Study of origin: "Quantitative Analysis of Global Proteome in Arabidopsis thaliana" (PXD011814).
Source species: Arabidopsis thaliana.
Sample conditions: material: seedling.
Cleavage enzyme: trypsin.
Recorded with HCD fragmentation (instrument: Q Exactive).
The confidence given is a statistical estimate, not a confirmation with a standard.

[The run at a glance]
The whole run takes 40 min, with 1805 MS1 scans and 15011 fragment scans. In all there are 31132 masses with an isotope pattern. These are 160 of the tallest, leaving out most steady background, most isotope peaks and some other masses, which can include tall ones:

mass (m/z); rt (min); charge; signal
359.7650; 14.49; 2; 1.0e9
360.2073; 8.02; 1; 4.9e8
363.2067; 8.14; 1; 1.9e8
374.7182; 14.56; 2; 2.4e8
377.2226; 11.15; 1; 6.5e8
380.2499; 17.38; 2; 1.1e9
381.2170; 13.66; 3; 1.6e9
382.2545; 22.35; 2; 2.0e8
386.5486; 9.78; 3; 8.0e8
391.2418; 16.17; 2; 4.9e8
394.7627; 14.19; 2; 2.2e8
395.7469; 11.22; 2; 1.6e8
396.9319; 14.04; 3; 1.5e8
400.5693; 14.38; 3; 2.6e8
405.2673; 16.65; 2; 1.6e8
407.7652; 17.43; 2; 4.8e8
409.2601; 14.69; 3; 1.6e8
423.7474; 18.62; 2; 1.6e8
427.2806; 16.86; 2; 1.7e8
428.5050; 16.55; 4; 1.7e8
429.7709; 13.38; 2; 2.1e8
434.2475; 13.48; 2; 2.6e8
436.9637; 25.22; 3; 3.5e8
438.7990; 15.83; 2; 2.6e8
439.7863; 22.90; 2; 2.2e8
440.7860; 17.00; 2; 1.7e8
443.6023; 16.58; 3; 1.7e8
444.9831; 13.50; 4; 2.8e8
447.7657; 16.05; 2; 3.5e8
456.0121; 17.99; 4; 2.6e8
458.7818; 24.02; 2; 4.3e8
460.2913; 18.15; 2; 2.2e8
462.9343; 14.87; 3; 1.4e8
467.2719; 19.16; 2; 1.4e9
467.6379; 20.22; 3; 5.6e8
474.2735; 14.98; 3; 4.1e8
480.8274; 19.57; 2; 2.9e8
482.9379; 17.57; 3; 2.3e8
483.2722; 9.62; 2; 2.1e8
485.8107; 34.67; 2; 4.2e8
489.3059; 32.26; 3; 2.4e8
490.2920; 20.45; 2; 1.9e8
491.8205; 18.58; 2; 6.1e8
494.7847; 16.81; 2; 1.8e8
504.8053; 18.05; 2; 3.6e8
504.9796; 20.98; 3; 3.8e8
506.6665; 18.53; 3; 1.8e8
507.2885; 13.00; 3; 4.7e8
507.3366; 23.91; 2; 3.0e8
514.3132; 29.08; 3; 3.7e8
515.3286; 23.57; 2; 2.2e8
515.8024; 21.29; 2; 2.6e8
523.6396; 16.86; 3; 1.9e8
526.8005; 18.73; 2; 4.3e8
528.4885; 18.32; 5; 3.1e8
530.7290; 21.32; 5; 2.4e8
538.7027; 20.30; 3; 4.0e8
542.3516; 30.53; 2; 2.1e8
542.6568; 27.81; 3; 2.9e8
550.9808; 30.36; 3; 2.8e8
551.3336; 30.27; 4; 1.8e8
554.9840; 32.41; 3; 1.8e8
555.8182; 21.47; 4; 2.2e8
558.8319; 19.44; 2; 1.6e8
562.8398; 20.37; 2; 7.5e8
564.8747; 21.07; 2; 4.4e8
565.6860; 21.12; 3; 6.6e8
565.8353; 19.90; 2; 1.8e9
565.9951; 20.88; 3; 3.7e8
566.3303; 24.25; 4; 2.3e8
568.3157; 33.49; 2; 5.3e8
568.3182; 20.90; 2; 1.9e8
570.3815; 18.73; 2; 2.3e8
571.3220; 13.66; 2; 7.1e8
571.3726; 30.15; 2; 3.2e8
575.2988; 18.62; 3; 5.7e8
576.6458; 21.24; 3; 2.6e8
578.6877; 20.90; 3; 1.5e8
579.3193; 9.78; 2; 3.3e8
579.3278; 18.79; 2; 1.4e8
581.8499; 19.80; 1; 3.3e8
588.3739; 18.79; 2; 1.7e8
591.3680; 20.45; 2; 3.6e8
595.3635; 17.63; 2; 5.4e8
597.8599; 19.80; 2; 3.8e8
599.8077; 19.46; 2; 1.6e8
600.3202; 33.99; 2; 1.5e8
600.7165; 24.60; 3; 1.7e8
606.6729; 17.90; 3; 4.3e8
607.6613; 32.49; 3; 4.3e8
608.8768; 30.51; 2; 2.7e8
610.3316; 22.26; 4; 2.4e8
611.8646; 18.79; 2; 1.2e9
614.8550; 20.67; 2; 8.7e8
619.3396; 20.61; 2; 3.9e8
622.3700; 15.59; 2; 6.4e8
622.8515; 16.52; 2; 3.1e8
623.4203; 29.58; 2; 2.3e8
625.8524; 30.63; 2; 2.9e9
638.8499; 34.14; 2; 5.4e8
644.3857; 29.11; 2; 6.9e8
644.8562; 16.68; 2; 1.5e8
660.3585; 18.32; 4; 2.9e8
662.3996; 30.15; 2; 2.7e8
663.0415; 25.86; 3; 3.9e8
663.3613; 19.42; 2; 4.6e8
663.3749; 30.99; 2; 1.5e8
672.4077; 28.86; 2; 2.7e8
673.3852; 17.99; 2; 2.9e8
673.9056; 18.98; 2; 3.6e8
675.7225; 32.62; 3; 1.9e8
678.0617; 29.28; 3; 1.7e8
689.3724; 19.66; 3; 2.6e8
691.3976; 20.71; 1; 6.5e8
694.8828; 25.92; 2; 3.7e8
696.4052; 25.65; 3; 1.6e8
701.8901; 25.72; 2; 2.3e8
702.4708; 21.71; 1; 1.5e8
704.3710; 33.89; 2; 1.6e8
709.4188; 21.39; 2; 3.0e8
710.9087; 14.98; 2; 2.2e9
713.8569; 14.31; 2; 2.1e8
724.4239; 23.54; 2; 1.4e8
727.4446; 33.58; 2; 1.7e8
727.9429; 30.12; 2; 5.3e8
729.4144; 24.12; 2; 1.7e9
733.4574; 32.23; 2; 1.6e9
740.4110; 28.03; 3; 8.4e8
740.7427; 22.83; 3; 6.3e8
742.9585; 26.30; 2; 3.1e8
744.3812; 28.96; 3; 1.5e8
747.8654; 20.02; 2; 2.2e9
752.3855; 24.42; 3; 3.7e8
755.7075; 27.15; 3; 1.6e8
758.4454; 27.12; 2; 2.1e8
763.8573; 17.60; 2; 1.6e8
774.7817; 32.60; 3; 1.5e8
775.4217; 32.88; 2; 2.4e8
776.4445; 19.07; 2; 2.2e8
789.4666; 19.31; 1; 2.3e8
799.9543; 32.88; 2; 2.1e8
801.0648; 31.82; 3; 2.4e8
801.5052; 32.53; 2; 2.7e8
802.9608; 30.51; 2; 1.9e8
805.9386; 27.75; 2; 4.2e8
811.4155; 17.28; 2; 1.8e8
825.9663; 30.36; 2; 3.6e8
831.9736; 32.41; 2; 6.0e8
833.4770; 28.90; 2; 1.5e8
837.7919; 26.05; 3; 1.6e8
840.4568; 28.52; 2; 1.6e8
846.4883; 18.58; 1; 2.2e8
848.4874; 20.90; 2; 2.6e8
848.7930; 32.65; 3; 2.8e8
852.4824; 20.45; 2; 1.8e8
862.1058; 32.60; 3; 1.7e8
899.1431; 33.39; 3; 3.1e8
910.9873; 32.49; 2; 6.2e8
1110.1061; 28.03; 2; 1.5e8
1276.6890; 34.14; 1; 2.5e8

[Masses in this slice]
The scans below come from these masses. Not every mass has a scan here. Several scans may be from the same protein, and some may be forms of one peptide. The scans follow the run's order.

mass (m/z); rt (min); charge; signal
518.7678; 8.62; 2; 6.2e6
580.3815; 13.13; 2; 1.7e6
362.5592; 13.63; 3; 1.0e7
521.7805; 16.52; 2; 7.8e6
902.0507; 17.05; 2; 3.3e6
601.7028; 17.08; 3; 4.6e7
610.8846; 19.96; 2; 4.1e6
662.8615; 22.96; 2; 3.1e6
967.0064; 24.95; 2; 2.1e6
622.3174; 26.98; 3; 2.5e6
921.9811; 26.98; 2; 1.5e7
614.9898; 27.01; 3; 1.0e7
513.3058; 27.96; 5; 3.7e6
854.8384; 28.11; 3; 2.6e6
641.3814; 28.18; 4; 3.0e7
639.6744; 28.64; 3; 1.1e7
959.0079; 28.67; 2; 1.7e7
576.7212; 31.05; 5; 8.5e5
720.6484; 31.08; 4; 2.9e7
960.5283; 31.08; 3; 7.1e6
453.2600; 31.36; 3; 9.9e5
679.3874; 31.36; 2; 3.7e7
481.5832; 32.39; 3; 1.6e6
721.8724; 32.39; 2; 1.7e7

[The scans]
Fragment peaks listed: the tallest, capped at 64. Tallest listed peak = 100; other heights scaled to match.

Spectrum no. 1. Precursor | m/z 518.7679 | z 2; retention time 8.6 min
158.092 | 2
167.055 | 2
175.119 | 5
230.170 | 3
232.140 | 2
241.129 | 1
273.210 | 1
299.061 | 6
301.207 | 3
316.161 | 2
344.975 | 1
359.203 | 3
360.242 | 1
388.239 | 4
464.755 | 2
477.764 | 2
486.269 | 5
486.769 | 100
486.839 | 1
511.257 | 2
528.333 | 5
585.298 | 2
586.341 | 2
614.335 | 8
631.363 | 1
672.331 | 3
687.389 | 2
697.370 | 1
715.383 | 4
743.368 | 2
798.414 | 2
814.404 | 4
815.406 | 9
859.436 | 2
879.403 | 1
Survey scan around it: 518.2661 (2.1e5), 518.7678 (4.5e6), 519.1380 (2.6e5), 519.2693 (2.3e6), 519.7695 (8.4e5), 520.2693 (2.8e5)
Marked peaks:
mz,ion
175.119,y1
301.207,b1
388.239,b2
614.335,b4
715.383,b5
158.092,y1-NH3
359.203,y3-CH4SO
585.298,y5-CH4SO
672.331,y6-CH4SO
697.370,b5-H2O
798.414,b6-CH4SO
273.210,a1
360.242,a2
586.341,a4
687.389,a5
486.769,p-CH4SO++
230.170,intact tag
Hits:
- [+229.1629]-ASPETM[+15.9949]R (prob. 90%)
Source protein: Catalase-3 (CAT3, Q42547) (or a close relative)

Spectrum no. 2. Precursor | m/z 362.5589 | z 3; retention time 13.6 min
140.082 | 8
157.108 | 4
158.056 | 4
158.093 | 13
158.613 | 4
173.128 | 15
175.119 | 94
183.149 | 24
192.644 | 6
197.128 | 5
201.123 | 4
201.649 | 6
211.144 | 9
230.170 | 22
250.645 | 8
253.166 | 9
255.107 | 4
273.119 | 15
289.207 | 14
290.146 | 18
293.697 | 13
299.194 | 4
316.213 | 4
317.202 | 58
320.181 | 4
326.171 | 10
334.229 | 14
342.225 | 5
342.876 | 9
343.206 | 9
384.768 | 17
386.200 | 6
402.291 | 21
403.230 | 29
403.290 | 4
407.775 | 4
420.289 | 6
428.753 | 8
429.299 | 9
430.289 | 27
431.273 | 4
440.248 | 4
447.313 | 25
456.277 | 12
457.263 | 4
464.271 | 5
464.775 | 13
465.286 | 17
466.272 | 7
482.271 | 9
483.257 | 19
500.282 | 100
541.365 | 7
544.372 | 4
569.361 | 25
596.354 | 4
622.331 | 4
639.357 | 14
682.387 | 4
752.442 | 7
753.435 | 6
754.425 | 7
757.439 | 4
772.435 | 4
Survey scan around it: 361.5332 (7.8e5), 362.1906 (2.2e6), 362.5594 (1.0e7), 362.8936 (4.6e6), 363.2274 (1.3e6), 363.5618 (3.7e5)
Marked peaks:
mz,ion
175.119,y1
290.146,y2
403.230,y3
500.282,y4
250.645,y4++
317.202,b1
430.289,b2
293.697,b3++
342.225,b4++
456.277,b6++
157.108,y1-H2O
158.093,y1-NH3
273.119,y2-NH3
386.200,y3-NH3
482.271,y4-H2O
483.257,y4-NH3
639.357,y5-NH3
320.181,y5-NH3++
752.442,y6-NH3
569.361,b3-NH3
289.207,a1
402.291,a2
183.149,internal-PL-CO
211.144,internal-PL
326.171,internal-PLD
230.170,intact tag
Hits:
- [+229.1629]-SIRPLDR (prob. 99%)
Source protein: Pyruvate dehydrogenase E1 component subunit beta-1, mitochondrial (PDH2, Q38799)

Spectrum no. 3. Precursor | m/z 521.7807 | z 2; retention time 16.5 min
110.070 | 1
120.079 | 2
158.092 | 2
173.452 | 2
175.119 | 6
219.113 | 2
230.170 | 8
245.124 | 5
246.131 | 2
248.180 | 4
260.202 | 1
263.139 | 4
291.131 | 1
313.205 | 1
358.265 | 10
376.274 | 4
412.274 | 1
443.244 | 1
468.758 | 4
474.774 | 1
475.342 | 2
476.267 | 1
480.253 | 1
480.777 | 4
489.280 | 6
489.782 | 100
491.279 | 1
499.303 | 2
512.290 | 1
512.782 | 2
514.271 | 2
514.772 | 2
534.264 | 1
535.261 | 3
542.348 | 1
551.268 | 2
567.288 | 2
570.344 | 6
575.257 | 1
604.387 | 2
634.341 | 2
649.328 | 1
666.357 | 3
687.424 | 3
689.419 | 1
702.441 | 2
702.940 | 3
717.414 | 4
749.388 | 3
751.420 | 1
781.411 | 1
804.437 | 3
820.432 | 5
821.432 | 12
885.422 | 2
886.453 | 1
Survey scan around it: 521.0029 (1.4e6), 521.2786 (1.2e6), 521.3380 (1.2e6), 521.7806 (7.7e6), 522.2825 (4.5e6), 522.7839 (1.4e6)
Marked peaks:
mz,ion
175.119,y1
480.253,y4
567.288,y5
666.357,y6
634.341,b4
781.411,b5
158.092,y1-NH3
245.124,y2-NH3
649.328,y6-NH3
412.274,b2-CH4SO
499.303,b3-CH4SO
570.344,b4-CH4SO
717.414,b5-CH4SO
489.782,p-CH4SO++
120.079,imm(F)
230.170,intact tag
Hits:
- [+229.1629]-M[+15.9949]VSAFSR (prob. 90%)
Source protein: Puromycin-sensitive aminopeptidase (MPA1, Q8H0S9)

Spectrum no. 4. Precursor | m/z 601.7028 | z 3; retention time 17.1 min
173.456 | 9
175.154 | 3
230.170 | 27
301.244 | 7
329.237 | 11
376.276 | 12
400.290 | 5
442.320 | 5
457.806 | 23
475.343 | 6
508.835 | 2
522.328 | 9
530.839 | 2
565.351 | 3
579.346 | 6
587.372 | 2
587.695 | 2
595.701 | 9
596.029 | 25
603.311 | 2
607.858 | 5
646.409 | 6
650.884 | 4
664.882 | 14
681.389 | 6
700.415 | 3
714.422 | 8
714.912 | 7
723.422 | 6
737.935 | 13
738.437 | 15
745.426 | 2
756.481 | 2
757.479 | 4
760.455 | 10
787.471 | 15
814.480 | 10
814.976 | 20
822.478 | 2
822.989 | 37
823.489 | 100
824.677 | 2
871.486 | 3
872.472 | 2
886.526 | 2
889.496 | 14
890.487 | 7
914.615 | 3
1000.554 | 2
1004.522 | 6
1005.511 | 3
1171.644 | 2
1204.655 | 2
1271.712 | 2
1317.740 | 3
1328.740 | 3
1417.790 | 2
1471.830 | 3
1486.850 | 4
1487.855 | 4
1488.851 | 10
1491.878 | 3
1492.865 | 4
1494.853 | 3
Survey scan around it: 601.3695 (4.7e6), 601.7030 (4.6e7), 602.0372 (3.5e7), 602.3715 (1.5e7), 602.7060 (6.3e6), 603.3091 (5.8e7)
Marked peaks:
mz,ion
376.276,y1
475.343,y2
646.409,y4
760.455,y5
889.496,y6
1004.522,y7
681.389,y8++
737.935,y9++
329.237,b1
442.320,b2
400.290,b3++
914.615,b4
457.806,b4++
522.328,b5++
579.346,b6++
607.858,b7++
1328.740,b8
664.882,b8++
714.422,b9++
871.486,y6-H2O
872.472,y6-NH3
301.244,a1
595.701,p-H2O+++
596.029,p-NH3+++
230.170,intact tag
738.437,y9++ M+1
Hits:
- [+229.1629]-VIK[+229.1629]DENGNVK[+229.1629] (prob. 99%)
Source protein: Heat shock 70 kDa protein 7, chloroplastic (HSP70-7, Q9LTX9)

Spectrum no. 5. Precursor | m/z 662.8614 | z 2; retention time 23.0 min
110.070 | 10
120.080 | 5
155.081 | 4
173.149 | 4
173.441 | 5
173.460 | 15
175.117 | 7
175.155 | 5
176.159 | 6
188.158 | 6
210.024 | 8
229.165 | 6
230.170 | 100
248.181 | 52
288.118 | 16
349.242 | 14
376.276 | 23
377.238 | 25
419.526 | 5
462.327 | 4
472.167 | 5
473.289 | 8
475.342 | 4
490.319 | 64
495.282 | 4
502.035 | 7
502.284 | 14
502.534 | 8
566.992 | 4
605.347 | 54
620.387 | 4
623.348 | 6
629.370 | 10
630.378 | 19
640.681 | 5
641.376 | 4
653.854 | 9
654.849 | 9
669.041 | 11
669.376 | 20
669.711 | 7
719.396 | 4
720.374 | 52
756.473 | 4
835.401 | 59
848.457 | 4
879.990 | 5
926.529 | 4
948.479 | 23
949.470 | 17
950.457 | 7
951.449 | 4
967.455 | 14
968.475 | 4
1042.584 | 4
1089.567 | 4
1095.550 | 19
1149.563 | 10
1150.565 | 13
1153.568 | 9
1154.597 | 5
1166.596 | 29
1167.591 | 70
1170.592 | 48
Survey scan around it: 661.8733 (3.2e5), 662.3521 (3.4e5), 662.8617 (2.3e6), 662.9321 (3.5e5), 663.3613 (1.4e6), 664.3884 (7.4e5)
Marked peaks:
mz,ion
376.276,y1
948.479,y6
377.238,b1
490.319,b2
605.347,b3
720.374,b4
835.401,b5
473.289,y2-NH3
349.242,a1
462.327,a2
653.854,p-H2O++
120.080,imm(F)
230.170,intact tag
Hits:
- [+229.1629]-FLDDDNK[+229.1629] (prob. 50%)
- [+229.1629]-FIDDDNK[+229.1629] (prob. 50%)
Leucine and isoleucine cannot be told apart here.
Source protein: Rho GDP-dissociation inhibitor 1 (GDI1, Q9SFC6)

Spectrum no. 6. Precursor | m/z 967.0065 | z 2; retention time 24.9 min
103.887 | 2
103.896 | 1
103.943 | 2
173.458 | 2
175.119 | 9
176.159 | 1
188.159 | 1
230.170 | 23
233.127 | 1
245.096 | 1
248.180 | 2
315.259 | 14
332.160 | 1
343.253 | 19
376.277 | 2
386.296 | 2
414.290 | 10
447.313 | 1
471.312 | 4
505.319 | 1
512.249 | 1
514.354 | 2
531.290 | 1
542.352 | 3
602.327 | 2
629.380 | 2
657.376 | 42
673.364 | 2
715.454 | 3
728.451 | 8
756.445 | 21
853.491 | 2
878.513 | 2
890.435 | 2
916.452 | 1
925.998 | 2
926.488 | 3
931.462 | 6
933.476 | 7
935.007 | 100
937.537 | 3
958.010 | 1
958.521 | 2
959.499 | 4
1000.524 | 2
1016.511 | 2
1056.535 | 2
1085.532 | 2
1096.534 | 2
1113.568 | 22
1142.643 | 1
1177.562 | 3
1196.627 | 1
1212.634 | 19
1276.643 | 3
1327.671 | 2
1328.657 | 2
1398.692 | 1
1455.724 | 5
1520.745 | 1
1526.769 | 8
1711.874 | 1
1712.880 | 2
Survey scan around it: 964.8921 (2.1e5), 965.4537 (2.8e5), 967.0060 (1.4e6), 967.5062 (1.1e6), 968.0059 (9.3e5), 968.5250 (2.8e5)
Marked peaks:
mz,ion
175.119,y1
531.290,y4
602.327,y5
673.364,y6
933.476,y8
1177.562,y10
1276.643,y11
343.253,b1
414.290,b2
471.312,b3
542.352,b4
657.376,b5
756.445,b6
853.491,b7
1000.524,b8
916.452,y8-NH3
1016.511,y9-CH4SO
1113.568,y10-CH4SO
1212.634,y11-CH4SO
1398.692,y13-CH4SO
1455.724,y14-CH4SO
315.259,a1
386.296,a2
514.354,a4
629.380,a5
728.451,a6
935.007,p-CH4SO++
958.010,p-H2O++
332.160,internal-PYA
230.170,intact tag
Hits:
- [+229.1629]-IAGADVPM[+15.9949]PYAANLER (prob. 99%)
Source protein: Pyruvate dehydrogenase E1 component subunit beta-1, mitochondrial (PDH2, Q38799)

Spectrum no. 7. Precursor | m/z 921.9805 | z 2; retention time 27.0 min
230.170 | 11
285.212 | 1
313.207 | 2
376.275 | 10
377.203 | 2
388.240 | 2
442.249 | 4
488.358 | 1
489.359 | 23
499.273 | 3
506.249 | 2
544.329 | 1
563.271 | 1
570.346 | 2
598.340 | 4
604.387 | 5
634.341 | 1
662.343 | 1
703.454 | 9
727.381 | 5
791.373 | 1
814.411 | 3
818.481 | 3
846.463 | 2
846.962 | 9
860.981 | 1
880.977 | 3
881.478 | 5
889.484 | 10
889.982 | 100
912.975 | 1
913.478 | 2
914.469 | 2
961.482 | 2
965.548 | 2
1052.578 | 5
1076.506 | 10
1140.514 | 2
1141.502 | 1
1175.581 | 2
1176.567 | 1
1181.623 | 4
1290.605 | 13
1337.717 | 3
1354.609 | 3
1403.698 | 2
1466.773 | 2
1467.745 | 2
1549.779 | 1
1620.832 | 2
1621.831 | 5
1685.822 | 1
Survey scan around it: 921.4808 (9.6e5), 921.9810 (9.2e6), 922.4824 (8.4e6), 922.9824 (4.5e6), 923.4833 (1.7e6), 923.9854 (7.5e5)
Marked peaks:
mz,ion
376.275,y1
489.359,y2
604.387,y3
703.454,y4
818.481,y5
965.548,y6
1052.578,y7
1181.623,y8
1337.717,y10
1466.773,y11
377.203,b1
506.249,b2
563.271,b3
662.343,b4
791.373,b5
1140.514,b8
1354.609,b10
442.249,b2-CH4SO
499.273,b3-CH4SO
598.340,b4-CH4SO
727.381,b5-CH4SO
814.411,b6-CH4SO
961.482,b7-CH4SO
1076.506,b8-CH4SO
1175.581,b9-CH4SO
1290.605,b10-CH4SO
634.341,a4
889.982,p-CH4SO++
912.975,p-H2O++
913.478,p-NH3++
230.170,intact tag
Hits:
- [+229.1629]-M[+15.9949]EGVESFDVDIK[+229.1629] (prob. 99%)
Source protein: Copper transport protein ATX1 (ATX1, Q94BT9)

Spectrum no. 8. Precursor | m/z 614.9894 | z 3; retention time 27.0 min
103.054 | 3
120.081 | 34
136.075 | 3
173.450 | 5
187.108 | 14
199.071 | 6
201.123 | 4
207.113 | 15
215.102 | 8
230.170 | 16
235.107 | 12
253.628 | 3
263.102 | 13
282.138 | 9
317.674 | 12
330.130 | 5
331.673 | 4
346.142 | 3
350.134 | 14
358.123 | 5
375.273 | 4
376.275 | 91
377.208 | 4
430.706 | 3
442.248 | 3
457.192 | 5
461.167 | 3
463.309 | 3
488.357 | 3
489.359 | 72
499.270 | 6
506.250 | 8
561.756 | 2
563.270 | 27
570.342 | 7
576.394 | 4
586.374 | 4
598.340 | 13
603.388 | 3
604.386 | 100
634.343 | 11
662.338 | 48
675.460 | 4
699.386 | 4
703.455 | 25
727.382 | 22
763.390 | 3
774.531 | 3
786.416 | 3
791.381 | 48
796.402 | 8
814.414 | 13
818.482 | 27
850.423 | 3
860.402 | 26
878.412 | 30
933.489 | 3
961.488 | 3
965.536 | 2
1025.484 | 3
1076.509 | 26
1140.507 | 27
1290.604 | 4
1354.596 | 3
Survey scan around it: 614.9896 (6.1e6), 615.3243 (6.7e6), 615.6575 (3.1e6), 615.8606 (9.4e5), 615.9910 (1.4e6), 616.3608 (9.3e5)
Same neutral mass as scan 7, at another charge and at about the same time. Shared peaks include scan 7's b5, b8, b10, y1, y2, y3, y4 and y5.
Marked peaks:
mz,ion
376.275,y1
489.359,y2
604.386,y3
703.455,y4
818.482,y5
377.208,b1
506.250,b2
563.270,b3
662.338,b4
791.381,b5
878.412,b6
1025.484,b7
1140.507,b8
1354.596,b10
586.374,y3-H2O
442.248,b2-CH4SO
499.270,b3-CH4SO
598.340,b4-CH4SO
727.382,b5-CH4SO
814.414,b6-CH4SO
860.402,b6-H2O
961.488,b7-CH4SO
1076.509,b8-CH4SO
1290.604,b10-CH4SO
634.343,a4
763.390,a5
850.423,a6
187.108,internal-DV-CO
207.113,internal-SF-CO
215.102,internal-DV
235.107,internal-SF
263.102,internal-FD
330.130,internal-DVD
350.134,internal-SFD
120.081,imm(F)
230.170,intact tag
Hits:
- [+229.1629]-M[+15.9949]EGVESFDVDIK[+229.1629] (prob. 99%)
Source protein: Copper transport protein ATX1 (ATX1, Q94BT9)

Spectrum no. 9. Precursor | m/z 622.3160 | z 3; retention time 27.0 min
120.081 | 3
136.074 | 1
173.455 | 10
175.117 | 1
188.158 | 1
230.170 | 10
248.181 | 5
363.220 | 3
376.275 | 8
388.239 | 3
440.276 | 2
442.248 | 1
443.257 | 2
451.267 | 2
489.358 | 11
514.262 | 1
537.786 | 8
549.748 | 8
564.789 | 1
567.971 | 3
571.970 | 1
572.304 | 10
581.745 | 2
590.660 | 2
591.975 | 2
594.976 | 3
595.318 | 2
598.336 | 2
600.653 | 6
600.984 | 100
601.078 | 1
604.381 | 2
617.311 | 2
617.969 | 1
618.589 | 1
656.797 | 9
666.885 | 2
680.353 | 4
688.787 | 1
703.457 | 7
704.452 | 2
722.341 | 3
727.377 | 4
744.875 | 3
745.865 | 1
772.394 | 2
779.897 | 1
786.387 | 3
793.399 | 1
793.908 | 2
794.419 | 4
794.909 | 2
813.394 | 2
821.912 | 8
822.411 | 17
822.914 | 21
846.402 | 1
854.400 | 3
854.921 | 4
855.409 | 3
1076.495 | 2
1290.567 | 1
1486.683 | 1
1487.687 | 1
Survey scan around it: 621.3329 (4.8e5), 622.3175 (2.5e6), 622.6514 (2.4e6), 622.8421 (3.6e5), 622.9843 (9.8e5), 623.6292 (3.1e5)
Marked peaks:
mz,ion
376.275,y1
489.358,y2
604.381,y3
703.457,y4
537.786,y7++
680.353,y10++
744.875,y11++
442.248,b2-CH4SO
598.336,b4-CH4SO
727.377,b5-CH4SO
600.984,p-CH4SO+++
120.081,imm(F)
230.170,intact tag
Hits:
- [+229.1629]-M[+15.9949]EGVESFDVDIK[+229.1629], carrying a sodium ion in place of a proton (+21.982 Da) at an undetermined site (prob. 40%)
Source protein: Copper transport protein ATX1 (ATX1, Q94BT9), if the peptide is right

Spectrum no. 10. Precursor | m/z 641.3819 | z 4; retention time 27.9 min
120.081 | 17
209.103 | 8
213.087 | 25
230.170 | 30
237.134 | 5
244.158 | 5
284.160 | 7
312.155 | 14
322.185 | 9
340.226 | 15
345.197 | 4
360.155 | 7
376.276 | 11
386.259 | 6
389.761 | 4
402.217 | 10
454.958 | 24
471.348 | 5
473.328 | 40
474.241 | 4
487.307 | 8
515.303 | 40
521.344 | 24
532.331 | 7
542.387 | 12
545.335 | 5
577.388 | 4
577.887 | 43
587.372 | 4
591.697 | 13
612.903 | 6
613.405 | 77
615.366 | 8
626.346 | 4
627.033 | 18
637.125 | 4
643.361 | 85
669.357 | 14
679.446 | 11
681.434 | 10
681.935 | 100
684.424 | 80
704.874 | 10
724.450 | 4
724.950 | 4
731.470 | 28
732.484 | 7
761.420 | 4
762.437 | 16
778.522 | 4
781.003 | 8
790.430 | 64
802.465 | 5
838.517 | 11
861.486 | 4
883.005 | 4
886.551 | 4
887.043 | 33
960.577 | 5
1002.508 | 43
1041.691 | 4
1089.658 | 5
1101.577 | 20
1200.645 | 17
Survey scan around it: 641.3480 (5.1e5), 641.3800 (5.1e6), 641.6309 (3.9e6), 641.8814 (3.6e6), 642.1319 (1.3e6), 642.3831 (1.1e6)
Marked peaks:
mz,ion
376.276,y1
473.328,y2
587.372,y3
684.424,y4
1041.691,y5
521.344,y5++
577.887,y6++
613.405,y7++
681.935,y8++
454.958,y8+++
731.470,y9++
781.003,y10++
838.517,y11++
887.043,y12++
591.697,y12+++
960.577,y13++
345.197,b1
402.217,b2
515.303,b3
643.361,b4
790.430,b5
1002.508,b7
1101.577,b8
1200.645,b9
669.357,b10++
704.874,b11++
761.420,b12++
627.033,b13+++
487.307,a3
615.366,a4
762.437,a5
637.125,p-NH3++++
209.103,internal-HA
213.087,internal-PD
237.134,internal-VH
312.155,internal-PDV
322.185,internal-HAL
360.155,internal-FPD
471.348,internal-LK[+229.1629]
542.387,internal-ALK[+229.1629]
679.446,internal-HALK[+229.1629]
120.081,imm(F)
230.170,intact tag
Hits:
- [+229.1629]-DGIQFPDVVHALK[+229.1629]PNPK[+229.1629] (prob. 99%)
Source protein: Catalase-3 (CAT3, Q42547)

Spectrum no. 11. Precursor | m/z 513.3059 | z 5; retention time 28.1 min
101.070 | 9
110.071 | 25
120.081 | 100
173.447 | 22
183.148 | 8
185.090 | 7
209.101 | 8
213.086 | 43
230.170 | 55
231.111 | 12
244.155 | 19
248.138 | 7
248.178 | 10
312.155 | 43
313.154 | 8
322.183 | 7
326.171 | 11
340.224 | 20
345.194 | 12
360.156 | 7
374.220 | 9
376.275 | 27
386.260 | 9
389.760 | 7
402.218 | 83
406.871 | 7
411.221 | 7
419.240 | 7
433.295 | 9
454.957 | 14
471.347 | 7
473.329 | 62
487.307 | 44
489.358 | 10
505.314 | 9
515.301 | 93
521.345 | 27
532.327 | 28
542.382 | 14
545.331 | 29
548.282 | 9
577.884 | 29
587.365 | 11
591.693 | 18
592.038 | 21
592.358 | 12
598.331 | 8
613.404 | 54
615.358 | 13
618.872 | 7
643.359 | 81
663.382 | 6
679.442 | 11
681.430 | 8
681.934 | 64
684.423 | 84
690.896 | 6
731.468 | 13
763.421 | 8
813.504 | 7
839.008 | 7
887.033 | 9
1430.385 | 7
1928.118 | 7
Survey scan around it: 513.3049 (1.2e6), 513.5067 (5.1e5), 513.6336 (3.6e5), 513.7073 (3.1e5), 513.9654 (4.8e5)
Same neutral mass as scan 10, in a different charge state and at about the same time. Recurring here: scan 10's y5++, y6++, y7++, y8++, y8+++, y9++, y12++ and y12+++.
Marked peaks:
mz,ion
376.275,y1
473.329,y2
587.365,y3
684.423,y4
521.345,y5++
577.884,y6++
613.404,y7++
681.934,y8++
454.957,y8+++
731.468,y9++
887.033,y12++
591.693,y12+++
345.194,b1
402.218,b2
515.301,b3
643.359,b4
374.220,a2
487.307,a3
185.090,internal-PD-CO
209.101,internal-HA
213.086,internal-PD
312.155,internal-PDV
360.156,internal-FPD
411.221,internal-PDVV
471.347,internal-LK[+229.1629]
542.382,internal-ALK[+229.1629]
548.282,internal-PDVVH
679.442,internal-HALK[+229.1629]
101.070,imm(Q)
110.071,imm(H)
120.081,imm(F)
230.170,intact tag
Hits:
- [+229.1629]-DGIQFPDVVHALK[+229.1629]PNPK[+229.1629] (prob. 99%)
Source protein: Catalase-3 (CAT3, Q42547)

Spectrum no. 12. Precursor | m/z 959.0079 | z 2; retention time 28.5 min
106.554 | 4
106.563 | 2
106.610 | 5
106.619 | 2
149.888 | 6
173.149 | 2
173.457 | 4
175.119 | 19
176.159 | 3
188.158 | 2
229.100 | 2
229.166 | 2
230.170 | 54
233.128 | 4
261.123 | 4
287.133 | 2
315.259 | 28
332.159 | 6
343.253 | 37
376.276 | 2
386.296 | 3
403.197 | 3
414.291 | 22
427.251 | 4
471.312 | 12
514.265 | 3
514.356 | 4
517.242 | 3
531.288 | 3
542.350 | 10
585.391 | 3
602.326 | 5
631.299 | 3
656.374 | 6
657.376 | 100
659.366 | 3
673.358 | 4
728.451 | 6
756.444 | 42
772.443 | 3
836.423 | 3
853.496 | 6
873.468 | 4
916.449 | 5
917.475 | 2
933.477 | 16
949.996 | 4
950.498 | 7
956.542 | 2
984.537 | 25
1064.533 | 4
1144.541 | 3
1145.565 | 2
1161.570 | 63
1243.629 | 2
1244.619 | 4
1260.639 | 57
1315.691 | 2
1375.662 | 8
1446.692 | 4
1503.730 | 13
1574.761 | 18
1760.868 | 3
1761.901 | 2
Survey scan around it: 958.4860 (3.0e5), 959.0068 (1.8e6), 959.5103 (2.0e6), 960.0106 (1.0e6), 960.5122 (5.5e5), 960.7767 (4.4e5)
Against scan 6, the neutral mass is about 16.00 Da lighter. Shared peaks include scan 6's b5, b6, b7, y1, y4, y5, y6 and y8. Moved by the same mass: scan 6's b8 to 984.537, y10 to 1161.570, y11 to 1260.639.
Marked peaks:
mz,ion
175.119,y1
531.288,y4
602.326,y5
673.358,y6
836.423,y7
933.477,y8
1161.570,y10
1260.639,y11
1375.662,y12
1446.692,y13
1503.730,y14
1574.761,y15
343.253,b1
414.291,b2
471.312,b3
542.350,b4
657.376,b5
756.444,b6
853.496,b7
984.537,b8
1315.691,b11
287.133,y2-NH3
514.265,y4-NH3
916.449,y8-NH3
1144.541,y10-NH3
315.259,a1
386.296,a2
514.356,a4
728.451,a6
956.542,a8
949.996,p-H2O++
950.498,p-NH3++
229.100,internal-PM
233.128,internal-PY-CO
261.123,internal-PY
332.159,internal-PYA
403.197,internal-PYAA
517.242,internal-PYAAN
230.170,intact tag
Hits:
- [+229.1629]-IAGADVPMPYAANLER (prob. 99%)
Source protein: Pyruvate dehydrogenase E1 component subunit beta-1, mitochondrial (PDH2, Q38799)

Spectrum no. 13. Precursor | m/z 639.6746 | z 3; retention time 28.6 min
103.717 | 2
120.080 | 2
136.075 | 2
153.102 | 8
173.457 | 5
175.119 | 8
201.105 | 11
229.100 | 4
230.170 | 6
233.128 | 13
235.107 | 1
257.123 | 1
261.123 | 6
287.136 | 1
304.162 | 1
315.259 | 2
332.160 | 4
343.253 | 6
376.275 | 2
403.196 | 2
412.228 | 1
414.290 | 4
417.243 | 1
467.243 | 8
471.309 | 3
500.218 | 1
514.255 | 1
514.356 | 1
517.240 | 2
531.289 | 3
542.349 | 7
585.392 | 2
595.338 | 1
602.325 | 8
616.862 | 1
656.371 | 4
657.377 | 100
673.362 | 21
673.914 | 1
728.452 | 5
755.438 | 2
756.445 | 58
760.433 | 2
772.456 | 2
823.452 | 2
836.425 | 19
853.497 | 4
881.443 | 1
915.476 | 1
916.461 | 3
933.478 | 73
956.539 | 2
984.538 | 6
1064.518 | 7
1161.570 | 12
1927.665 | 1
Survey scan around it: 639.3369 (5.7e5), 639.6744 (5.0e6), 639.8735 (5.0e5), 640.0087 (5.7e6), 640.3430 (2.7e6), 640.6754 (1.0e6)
The same neutral mass as scan 12, in a different charge state and at about the same time. The peaks in common include scan 12's b8, y1, y4, y5, y6, y7, y8 and y10.
Marked peaks:
mz,ion
175.119,y1
304.162,y2
417.243,y3
531.289,y4
602.325,y5
673.362,y6
836.425,y7
933.478,y8
467.243,y8++
1064.518,y9
1161.570,y10
343.253,b1
414.290,b2
471.309,b3
542.349,b4
657.377,b5
756.445,b6
853.497,b7
984.538,b8
287.136,y2-NH3
915.476,y8-H2O
315.259,a1
514.356,a4
728.452,a6
956.539,a8
201.105,internal-PM-CO
229.100,internal-PM
233.128,internal-PY-CO
235.107,internal-YA
257.123,internal-AAN
261.123,internal-PY
332.160,internal-PYA
403.196,internal-PYAA
517.240,internal-PYAAN
136.075,imm(Y)
230.170,intact tag
Hits:
- [+229.1629]-IAGADVPMPYAANLER (prob. 99%)
Source protein: Pyruvate dehydrogenase E1 component subunit beta-1, mitochondrial (PDH2, Q38799)

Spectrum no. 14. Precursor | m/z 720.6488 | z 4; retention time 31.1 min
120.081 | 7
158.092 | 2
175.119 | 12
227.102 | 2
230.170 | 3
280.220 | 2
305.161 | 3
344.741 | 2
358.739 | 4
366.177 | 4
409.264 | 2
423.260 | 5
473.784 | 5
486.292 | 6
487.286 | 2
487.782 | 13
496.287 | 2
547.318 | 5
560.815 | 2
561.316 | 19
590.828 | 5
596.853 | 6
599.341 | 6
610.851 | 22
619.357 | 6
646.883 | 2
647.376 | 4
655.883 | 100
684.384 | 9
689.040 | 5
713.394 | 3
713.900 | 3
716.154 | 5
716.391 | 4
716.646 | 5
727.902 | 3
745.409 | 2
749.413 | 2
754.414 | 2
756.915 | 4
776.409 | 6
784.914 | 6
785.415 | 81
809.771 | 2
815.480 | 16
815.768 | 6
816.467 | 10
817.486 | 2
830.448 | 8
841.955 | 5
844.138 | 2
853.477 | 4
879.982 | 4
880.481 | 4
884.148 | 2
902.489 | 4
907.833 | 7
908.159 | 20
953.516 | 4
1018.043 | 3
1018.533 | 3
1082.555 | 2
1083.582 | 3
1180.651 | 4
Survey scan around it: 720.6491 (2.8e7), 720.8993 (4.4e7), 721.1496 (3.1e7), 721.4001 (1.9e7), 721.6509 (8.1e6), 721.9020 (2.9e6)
Marked peaks:
mz,ion
175.119,y1
619.357,y5
815.480,y7
486.292,y8++
599.341,y10++
655.883,y11++
713.394,y12++
756.915,y13++
830.448,y14++
879.982,y15++
953.516,y16++
1018.043,y17++
1082.555,y18++
358.739,b2++
423.260,b3++
487.782,b4++
561.316,b5++
610.851,b6++
684.384,b7++
727.902,b8++
785.415,b9++
841.955,b10++
689.040,b13+++
754.414,b15+++
815.768,b17+++
853.477,b18+++
902.489,b19+++
158.092,y1-NH3
305.161,y2-NH3
1180.651,y10-NH3
590.828,y10-NH3++
646.883,y11-H2O++
647.376,y11-NH3++
776.409,b9-H2O++
716.154,p-H2O++++
716.391,p-NH3++++
227.102,internal-PE
496.287,internal-IPER
120.081,imm(F)
230.170,intact tag
713.900,y12++ M+1
716.646,p-NH3++++ M+1
880.481,y15++ M+1
Hits:
- [+229.1629]-K[+229.1629]EEEFVFSDIPERPVPSLFR (prob. 99%)
Source protein: Puromycin-sensitive aminopeptidase (MPA1, Q8H0S9)

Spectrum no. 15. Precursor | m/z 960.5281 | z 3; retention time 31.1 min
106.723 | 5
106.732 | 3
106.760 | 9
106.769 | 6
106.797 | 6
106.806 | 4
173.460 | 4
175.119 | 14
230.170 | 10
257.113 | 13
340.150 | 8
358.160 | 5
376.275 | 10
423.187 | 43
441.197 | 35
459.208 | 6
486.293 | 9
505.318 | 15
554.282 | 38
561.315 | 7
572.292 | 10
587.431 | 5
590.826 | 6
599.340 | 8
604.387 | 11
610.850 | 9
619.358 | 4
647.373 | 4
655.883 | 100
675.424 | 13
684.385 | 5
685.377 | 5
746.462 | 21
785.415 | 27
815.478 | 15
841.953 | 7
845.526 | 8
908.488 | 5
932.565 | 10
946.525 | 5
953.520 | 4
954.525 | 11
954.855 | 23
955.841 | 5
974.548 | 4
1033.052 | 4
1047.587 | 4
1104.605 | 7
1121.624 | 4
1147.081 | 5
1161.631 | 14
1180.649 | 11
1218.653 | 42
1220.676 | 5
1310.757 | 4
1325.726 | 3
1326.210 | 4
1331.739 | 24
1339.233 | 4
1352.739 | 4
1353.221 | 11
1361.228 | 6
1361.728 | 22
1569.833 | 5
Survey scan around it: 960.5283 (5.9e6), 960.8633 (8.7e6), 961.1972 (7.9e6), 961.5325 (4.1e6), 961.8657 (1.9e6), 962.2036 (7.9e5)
The same neutral mass as scan 14, in a different charge state and at about the same time. Shared peaks include scan 14's b10++, y1, y5, y7, y8++, y10++, y11++ and y16++.
Marked peaks:
mz,ion
175.119,y1
619.358,y5
815.478,y7
486.293,y8++
599.340,y10++
1310.757,y11
655.883,y11++
953.520,y16++
1147.081,y19++
587.431,b1
974.548,b4
1121.624,b5
561.315,b5++
610.850,b6++
684.385,b7++
1569.833,b9
785.415,b9++
841.953,b10++
1033.052,b13++
1353.221,b19++
1180.649,y10-NH3
590.826,y10-NH3++
647.373,y11-NH3++
1104.605,b5-NH3
954.525,p-H2O+++
954.855,p-NH3+++
230.170,intact tag
Hits:
- [+229.1629]-K[+229.1629]EEEFVFSDIPERPVPSLFR (prob. 99%)
Source protein: Puromycin-sensitive aminopeptidase (MPA1, Q8H0S9)

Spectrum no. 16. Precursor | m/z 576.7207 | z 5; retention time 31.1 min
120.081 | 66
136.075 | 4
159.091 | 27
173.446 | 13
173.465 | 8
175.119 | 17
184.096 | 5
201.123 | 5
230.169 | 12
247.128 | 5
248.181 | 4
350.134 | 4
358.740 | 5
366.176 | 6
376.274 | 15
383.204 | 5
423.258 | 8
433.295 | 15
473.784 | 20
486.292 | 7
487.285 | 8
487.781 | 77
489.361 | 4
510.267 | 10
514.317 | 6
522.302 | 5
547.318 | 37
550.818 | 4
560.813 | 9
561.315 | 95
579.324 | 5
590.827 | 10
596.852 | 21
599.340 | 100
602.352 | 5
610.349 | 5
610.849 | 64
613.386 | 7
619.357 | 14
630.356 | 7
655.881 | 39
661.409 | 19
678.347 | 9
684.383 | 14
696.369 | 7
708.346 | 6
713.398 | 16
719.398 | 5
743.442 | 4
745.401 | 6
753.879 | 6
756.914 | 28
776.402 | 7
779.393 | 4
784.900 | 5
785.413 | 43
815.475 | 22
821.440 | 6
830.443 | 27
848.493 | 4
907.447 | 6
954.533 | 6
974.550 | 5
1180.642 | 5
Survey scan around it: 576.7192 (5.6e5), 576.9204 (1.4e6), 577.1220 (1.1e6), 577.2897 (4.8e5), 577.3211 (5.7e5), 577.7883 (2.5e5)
Same neutral mass as scan 14, at another charge and at about the same time. The peaks in common include scan 14's y5, y7, y8++, y10++, y11++, y12++, y13++ and y14++.
Marked peaks:
mz,ion
175.119,y1
522.302,y4
619.357,y5
815.475,y7
486.292,y8++
550.818,y9++
599.340,y10++
655.881,y11++
713.398,y12++
756.914,y13++
830.443,y14++
358.740,b2++
423.258,b3++
974.550,b4
487.781,b4++
561.315,b5++
610.849,b6++
684.383,b7++
785.413,b9++
1180.642,y10-NH3
590.827,y10-NH3++
821.440,y14-H2O++
776.402,b9-H2O++
201.123,internal-SL
350.134,internal-FSD
383.204,internal-PER
579.324,internal-PERPV
120.081,imm(F)
230.169,intact tag
Hits:
- [+229.1629]-K[+229.1629]EEEFVFSDIPERPVPSLFR (prob. 99%)
Source protein: Puromycin-sensitive aminopeptidase (MPA1, Q8H0S9)

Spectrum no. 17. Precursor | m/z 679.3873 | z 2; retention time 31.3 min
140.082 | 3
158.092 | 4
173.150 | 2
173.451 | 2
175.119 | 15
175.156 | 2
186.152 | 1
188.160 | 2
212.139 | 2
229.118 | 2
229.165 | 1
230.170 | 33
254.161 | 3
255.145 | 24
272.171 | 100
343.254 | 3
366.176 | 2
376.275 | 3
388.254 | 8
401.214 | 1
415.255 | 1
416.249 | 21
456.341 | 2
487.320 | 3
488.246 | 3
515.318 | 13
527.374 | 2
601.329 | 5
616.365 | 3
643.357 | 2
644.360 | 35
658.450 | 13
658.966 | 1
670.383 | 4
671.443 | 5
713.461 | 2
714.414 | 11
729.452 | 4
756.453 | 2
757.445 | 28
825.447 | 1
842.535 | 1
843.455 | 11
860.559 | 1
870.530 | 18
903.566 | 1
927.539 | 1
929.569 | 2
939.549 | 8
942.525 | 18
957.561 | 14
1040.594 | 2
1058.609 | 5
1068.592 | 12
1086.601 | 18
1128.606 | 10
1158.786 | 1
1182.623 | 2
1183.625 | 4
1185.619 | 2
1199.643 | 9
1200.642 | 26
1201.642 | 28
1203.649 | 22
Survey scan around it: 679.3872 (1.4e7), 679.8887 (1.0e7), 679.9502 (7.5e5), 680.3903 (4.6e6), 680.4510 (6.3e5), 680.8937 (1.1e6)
Marked peaks:
mz,ion
175.119,y1
272.171,y2
401.214,y3
488.246,y4
601.329,y5
714.414,y6
843.455,y7
942.525,y8
416.249,b1
515.318,b2
644.360,b3
757.445,b4
870.530,b5
957.561,b6
1086.601,b7
158.092,y1-NH3
254.161,y2-H2O
255.145,y2-NH3
825.447,y7-H2O
939.549,b6-H2O
1068.592,b7-H2O
388.254,a1
487.320,a2
616.365,a3
729.452,a4
842.535,a5
929.569,a6
1058.609,a7
670.383,p-H2O++
229.118,internal-VE
230.170,intact tag
Hits:
- [+229.1629]-WVEILSEPR (prob. 99%)
Source protein: Catalase-3 (CAT3, Q42547)

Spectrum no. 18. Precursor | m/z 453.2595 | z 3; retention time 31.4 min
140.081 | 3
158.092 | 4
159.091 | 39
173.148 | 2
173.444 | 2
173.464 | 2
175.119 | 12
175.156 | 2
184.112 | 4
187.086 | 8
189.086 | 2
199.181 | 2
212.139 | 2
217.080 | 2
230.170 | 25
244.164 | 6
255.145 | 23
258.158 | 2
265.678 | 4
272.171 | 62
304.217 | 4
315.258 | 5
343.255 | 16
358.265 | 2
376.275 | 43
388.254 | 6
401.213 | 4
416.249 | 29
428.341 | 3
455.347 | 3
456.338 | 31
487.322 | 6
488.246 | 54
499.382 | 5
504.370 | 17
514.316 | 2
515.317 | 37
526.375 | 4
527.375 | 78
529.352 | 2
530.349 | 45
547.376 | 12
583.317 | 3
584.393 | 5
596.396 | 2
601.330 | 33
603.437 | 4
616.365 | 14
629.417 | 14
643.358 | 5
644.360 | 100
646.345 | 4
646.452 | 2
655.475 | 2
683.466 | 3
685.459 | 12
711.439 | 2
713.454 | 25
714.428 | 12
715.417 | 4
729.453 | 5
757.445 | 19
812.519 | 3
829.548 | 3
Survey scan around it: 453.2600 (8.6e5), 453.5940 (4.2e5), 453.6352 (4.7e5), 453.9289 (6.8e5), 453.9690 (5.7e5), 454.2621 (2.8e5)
Same neutral mass as scan 17, in a different charge state and at about the same time. Shared peaks include that scan's b2, b3, b4, y1, y2, y3, y4 and y5.
Marked peaks:
mz,ion
175.119,y1
272.171,y2
401.213,y3
488.246,y4
601.330,y5
416.249,b1
515.317,b2
644.360,b3
757.445,b4
158.092,y1-NH3
255.145,y2-NH3
583.317,y5-H2O
388.254,a1
487.322,a2
616.365,a3
729.453,a4
189.086,internal-SE-CO
217.080,internal-SE
159.091,imm(W)
230.170,intact tag
Hits:
- [+229.1629]-WVEILSEPR (prob. 99%)
Source protein: Catalase-3 (CAT3, Q42547)

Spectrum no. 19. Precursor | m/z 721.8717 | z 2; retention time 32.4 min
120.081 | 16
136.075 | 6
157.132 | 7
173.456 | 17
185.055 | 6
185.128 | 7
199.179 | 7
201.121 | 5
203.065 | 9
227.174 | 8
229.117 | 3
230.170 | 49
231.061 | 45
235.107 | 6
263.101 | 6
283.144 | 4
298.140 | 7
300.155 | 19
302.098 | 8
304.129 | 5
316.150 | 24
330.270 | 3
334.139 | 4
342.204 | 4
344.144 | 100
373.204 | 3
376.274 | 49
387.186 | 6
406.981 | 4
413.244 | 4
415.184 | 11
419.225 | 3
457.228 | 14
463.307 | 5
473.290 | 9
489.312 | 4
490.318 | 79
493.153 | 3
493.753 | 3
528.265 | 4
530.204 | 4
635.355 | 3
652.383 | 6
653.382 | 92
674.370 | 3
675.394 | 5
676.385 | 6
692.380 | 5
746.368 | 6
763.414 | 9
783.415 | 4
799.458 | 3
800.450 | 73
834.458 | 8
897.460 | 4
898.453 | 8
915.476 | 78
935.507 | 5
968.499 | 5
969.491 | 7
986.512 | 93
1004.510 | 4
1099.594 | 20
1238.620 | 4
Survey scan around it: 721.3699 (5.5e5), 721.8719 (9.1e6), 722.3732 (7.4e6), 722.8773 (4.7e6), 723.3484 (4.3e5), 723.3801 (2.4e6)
Marked peaks:
mz,ion
376.274,y1
490.318,y2
653.382,y3
800.450,y4
915.476,y5
986.512,y6
1099.594,y7
231.061,b2
344.144,b3
457.228,b4
528.265,b5
473.290,y2-NH3
783.415,y4-NH3
897.460,y5-H2O
898.453,y5-NH3
968.499,y6-H2O
969.491,y6-NH3
203.065,a2
316.150,a3
157.132,internal-LA-CO
185.128,internal-LA
199.179,internal-IL-CO
201.121,internal-DI-CO
227.174,internal-IL
229.117,internal-DI
235.107,internal-DF-CO
263.101,internal-DF
300.155,internal-LAD
334.139,internal-ADF
342.204,internal-DIL
120.081,imm(F)
136.075,imm(Y)
230.170,intact tag
Hits:
- DDILADFYNK[+229.1629] (prob. 99%)
Source protein: Puromycin-sensitive aminopeptidase (MPA1, Q8H0S9)

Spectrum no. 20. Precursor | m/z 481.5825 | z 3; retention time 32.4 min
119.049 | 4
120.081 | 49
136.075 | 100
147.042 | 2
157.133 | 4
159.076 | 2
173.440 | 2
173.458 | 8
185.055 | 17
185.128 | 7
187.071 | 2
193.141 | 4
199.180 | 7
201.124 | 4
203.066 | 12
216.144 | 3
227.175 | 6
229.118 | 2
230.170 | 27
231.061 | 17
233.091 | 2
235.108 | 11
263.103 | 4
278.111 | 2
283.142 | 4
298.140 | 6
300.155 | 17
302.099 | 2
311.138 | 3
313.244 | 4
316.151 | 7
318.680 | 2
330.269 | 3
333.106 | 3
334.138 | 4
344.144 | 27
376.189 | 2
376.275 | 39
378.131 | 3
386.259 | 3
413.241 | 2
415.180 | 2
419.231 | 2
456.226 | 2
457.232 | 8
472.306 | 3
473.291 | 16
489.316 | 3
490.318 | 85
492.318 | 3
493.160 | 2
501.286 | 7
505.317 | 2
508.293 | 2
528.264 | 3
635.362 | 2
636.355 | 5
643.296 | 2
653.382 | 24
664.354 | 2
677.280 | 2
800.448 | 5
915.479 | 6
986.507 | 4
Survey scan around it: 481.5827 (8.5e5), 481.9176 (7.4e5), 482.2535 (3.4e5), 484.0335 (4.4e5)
The same neutral mass as scan 19, in a different charge state and at about the same time. Recurring here: that scan's b4, b5, y1, y2, y3, y4, y5 and y6.
Marked peaks:
mz,ion
376.275,y1
490.318,y2
653.382,y3
800.448,y4
915.479,y5
986.507,y6
664.354,y9++
231.061,b2
344.144,b3
457.232,b4
528.264,b5
643.296,b6
472.306,y2-H2O
473.291,y2-NH3
636.355,y3-NH3
318.680,y3-NH3++
203.066,a2
316.151,a3
157.133,internal-LA-CO
159.076,internal-AD-CO
185.128,internal-LA
187.071,internal-AD
199.180,internal-IL-CO
201.124,internal-DI-CO
227.175,internal-IL
229.118,internal-DI
235.108,internal-DF-CO
263.103,internal-DF
278.111,internal-YN
283.142,internal-FY-CO
300.155,internal-LAD
311.138,internal-FY
334.138,internal-ADF
413.241,internal-DILA
120.081,imm(F)
136.075,imm(Y)
230.170,intact tag
Hits:
- DDILADFYNK[+229.1629] (prob. 99%)
Source protein: Puromycin-sensitive aminopeptidase (MPA1, Q8H0S9)

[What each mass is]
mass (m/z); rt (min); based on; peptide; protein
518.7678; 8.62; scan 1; [+229.1629]-ASPETM[+15.9949]R; CAT3 (or a close relative)
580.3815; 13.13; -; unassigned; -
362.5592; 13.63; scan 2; [+229.1629]-SIRPLDR; PDH2
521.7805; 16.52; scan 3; [+229.1629]-M[+15.9949]VSAFSR; MPA1
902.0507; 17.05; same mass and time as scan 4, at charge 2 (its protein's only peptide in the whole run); [+229.1629]-VIK[+229.1629]DENGNVK[+229.1629]; HSP70-7 (rests on one peptide)
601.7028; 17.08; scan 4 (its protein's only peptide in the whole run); [+229.1629]-VIK[+229.1629]DENGNVK[+229.1629]; HSP70-7 (rests on one peptide)
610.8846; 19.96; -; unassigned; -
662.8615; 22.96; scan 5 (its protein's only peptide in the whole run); [+229.1629]-FLDDDNK[+229.1629] (I or L uncertain); GDI1 (rests on one peptide)
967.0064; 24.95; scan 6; [+229.1629]-IAGADVPM[+15.9949]PYAANLER; PDH2
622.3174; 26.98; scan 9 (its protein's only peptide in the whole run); [+229.1629]-M[+15.9949]EGVESFDVDIK[+229.1629], carrying a sodium ion in place of a proton (+21.982 Da) at an undetermined site (only a guess); ATX1, if the peptide is right (rests on one peptide)
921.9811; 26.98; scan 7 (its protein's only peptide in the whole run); [+229.1629]-M[+15.9949]EGVESFDVDIK[+229.1629]; ATX1 (rests on one peptide)
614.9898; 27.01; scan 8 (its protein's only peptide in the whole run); [+229.1629]-M[+15.9949]EGVESFDVDIK[+229.1629]; ATX1 (rests on one peptide)
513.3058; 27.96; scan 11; [+229.1629]-DGIQFPDVVHALK[+229.1629]PNPK[+229.1629]; CAT3
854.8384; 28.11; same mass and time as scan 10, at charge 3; [+229.1629]-DGIQFPDVVHALK[+229.1629]PNPK[+229.1629]; CAT3
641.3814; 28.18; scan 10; [+229.1629]-DGIQFPDVVHALK[+229.1629]PNPK[+229.1629]; CAT3
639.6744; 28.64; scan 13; [+229.1629]-IAGADVPMPYAANLER; PDH2
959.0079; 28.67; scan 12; [+229.1629]-IAGADVPMPYAANLER; PDH2
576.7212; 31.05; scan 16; [+229.1629]-K[+229.1629]EEEFVFSDIPERPVPSLFR; MPA1
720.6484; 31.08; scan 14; [+229.1629]-K[+229.1629]EEEFVFSDIPERPVPSLFR; MPA1
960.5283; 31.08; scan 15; [+229.1629]-K[+229.1629]EEEFVFSDIPERPVPSLFR; MPA1
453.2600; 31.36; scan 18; [+229.1629]-WVEILSEPR; CAT3
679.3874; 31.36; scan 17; [+229.1629]-WVEILSEPR; CAT3
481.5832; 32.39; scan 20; DDILADFYNK[+229.1629]; MPA1
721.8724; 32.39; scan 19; DDILADFYNK[+229.1629]; MPA1

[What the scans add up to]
- Scans 1, 10, 11, 17 and 18: 3 peptides of Catalase-3 (CAT3, Q42547). These scans cover residues 111-117, 147-163 and 450-458 of its 492 residues. 1 of the peptides could also come from a close relative.
- Scans 2, 6, 12 and 13: 2 peptides of Pyruvate dehydrogenase E1 component subunit beta-1, mitochondrial (PDH2, Q38799). These scans cover residues 273-279 and 327-342 of its 363 residues.
- Scans 3, 14, 15, 16, 19 and 20: 3 peptides of Puromycin-sensitive aminopeptidase (MPA1, Q8H0S9). These scans cover residues 527-546, 742-751 and 838-844 of its 883 residues.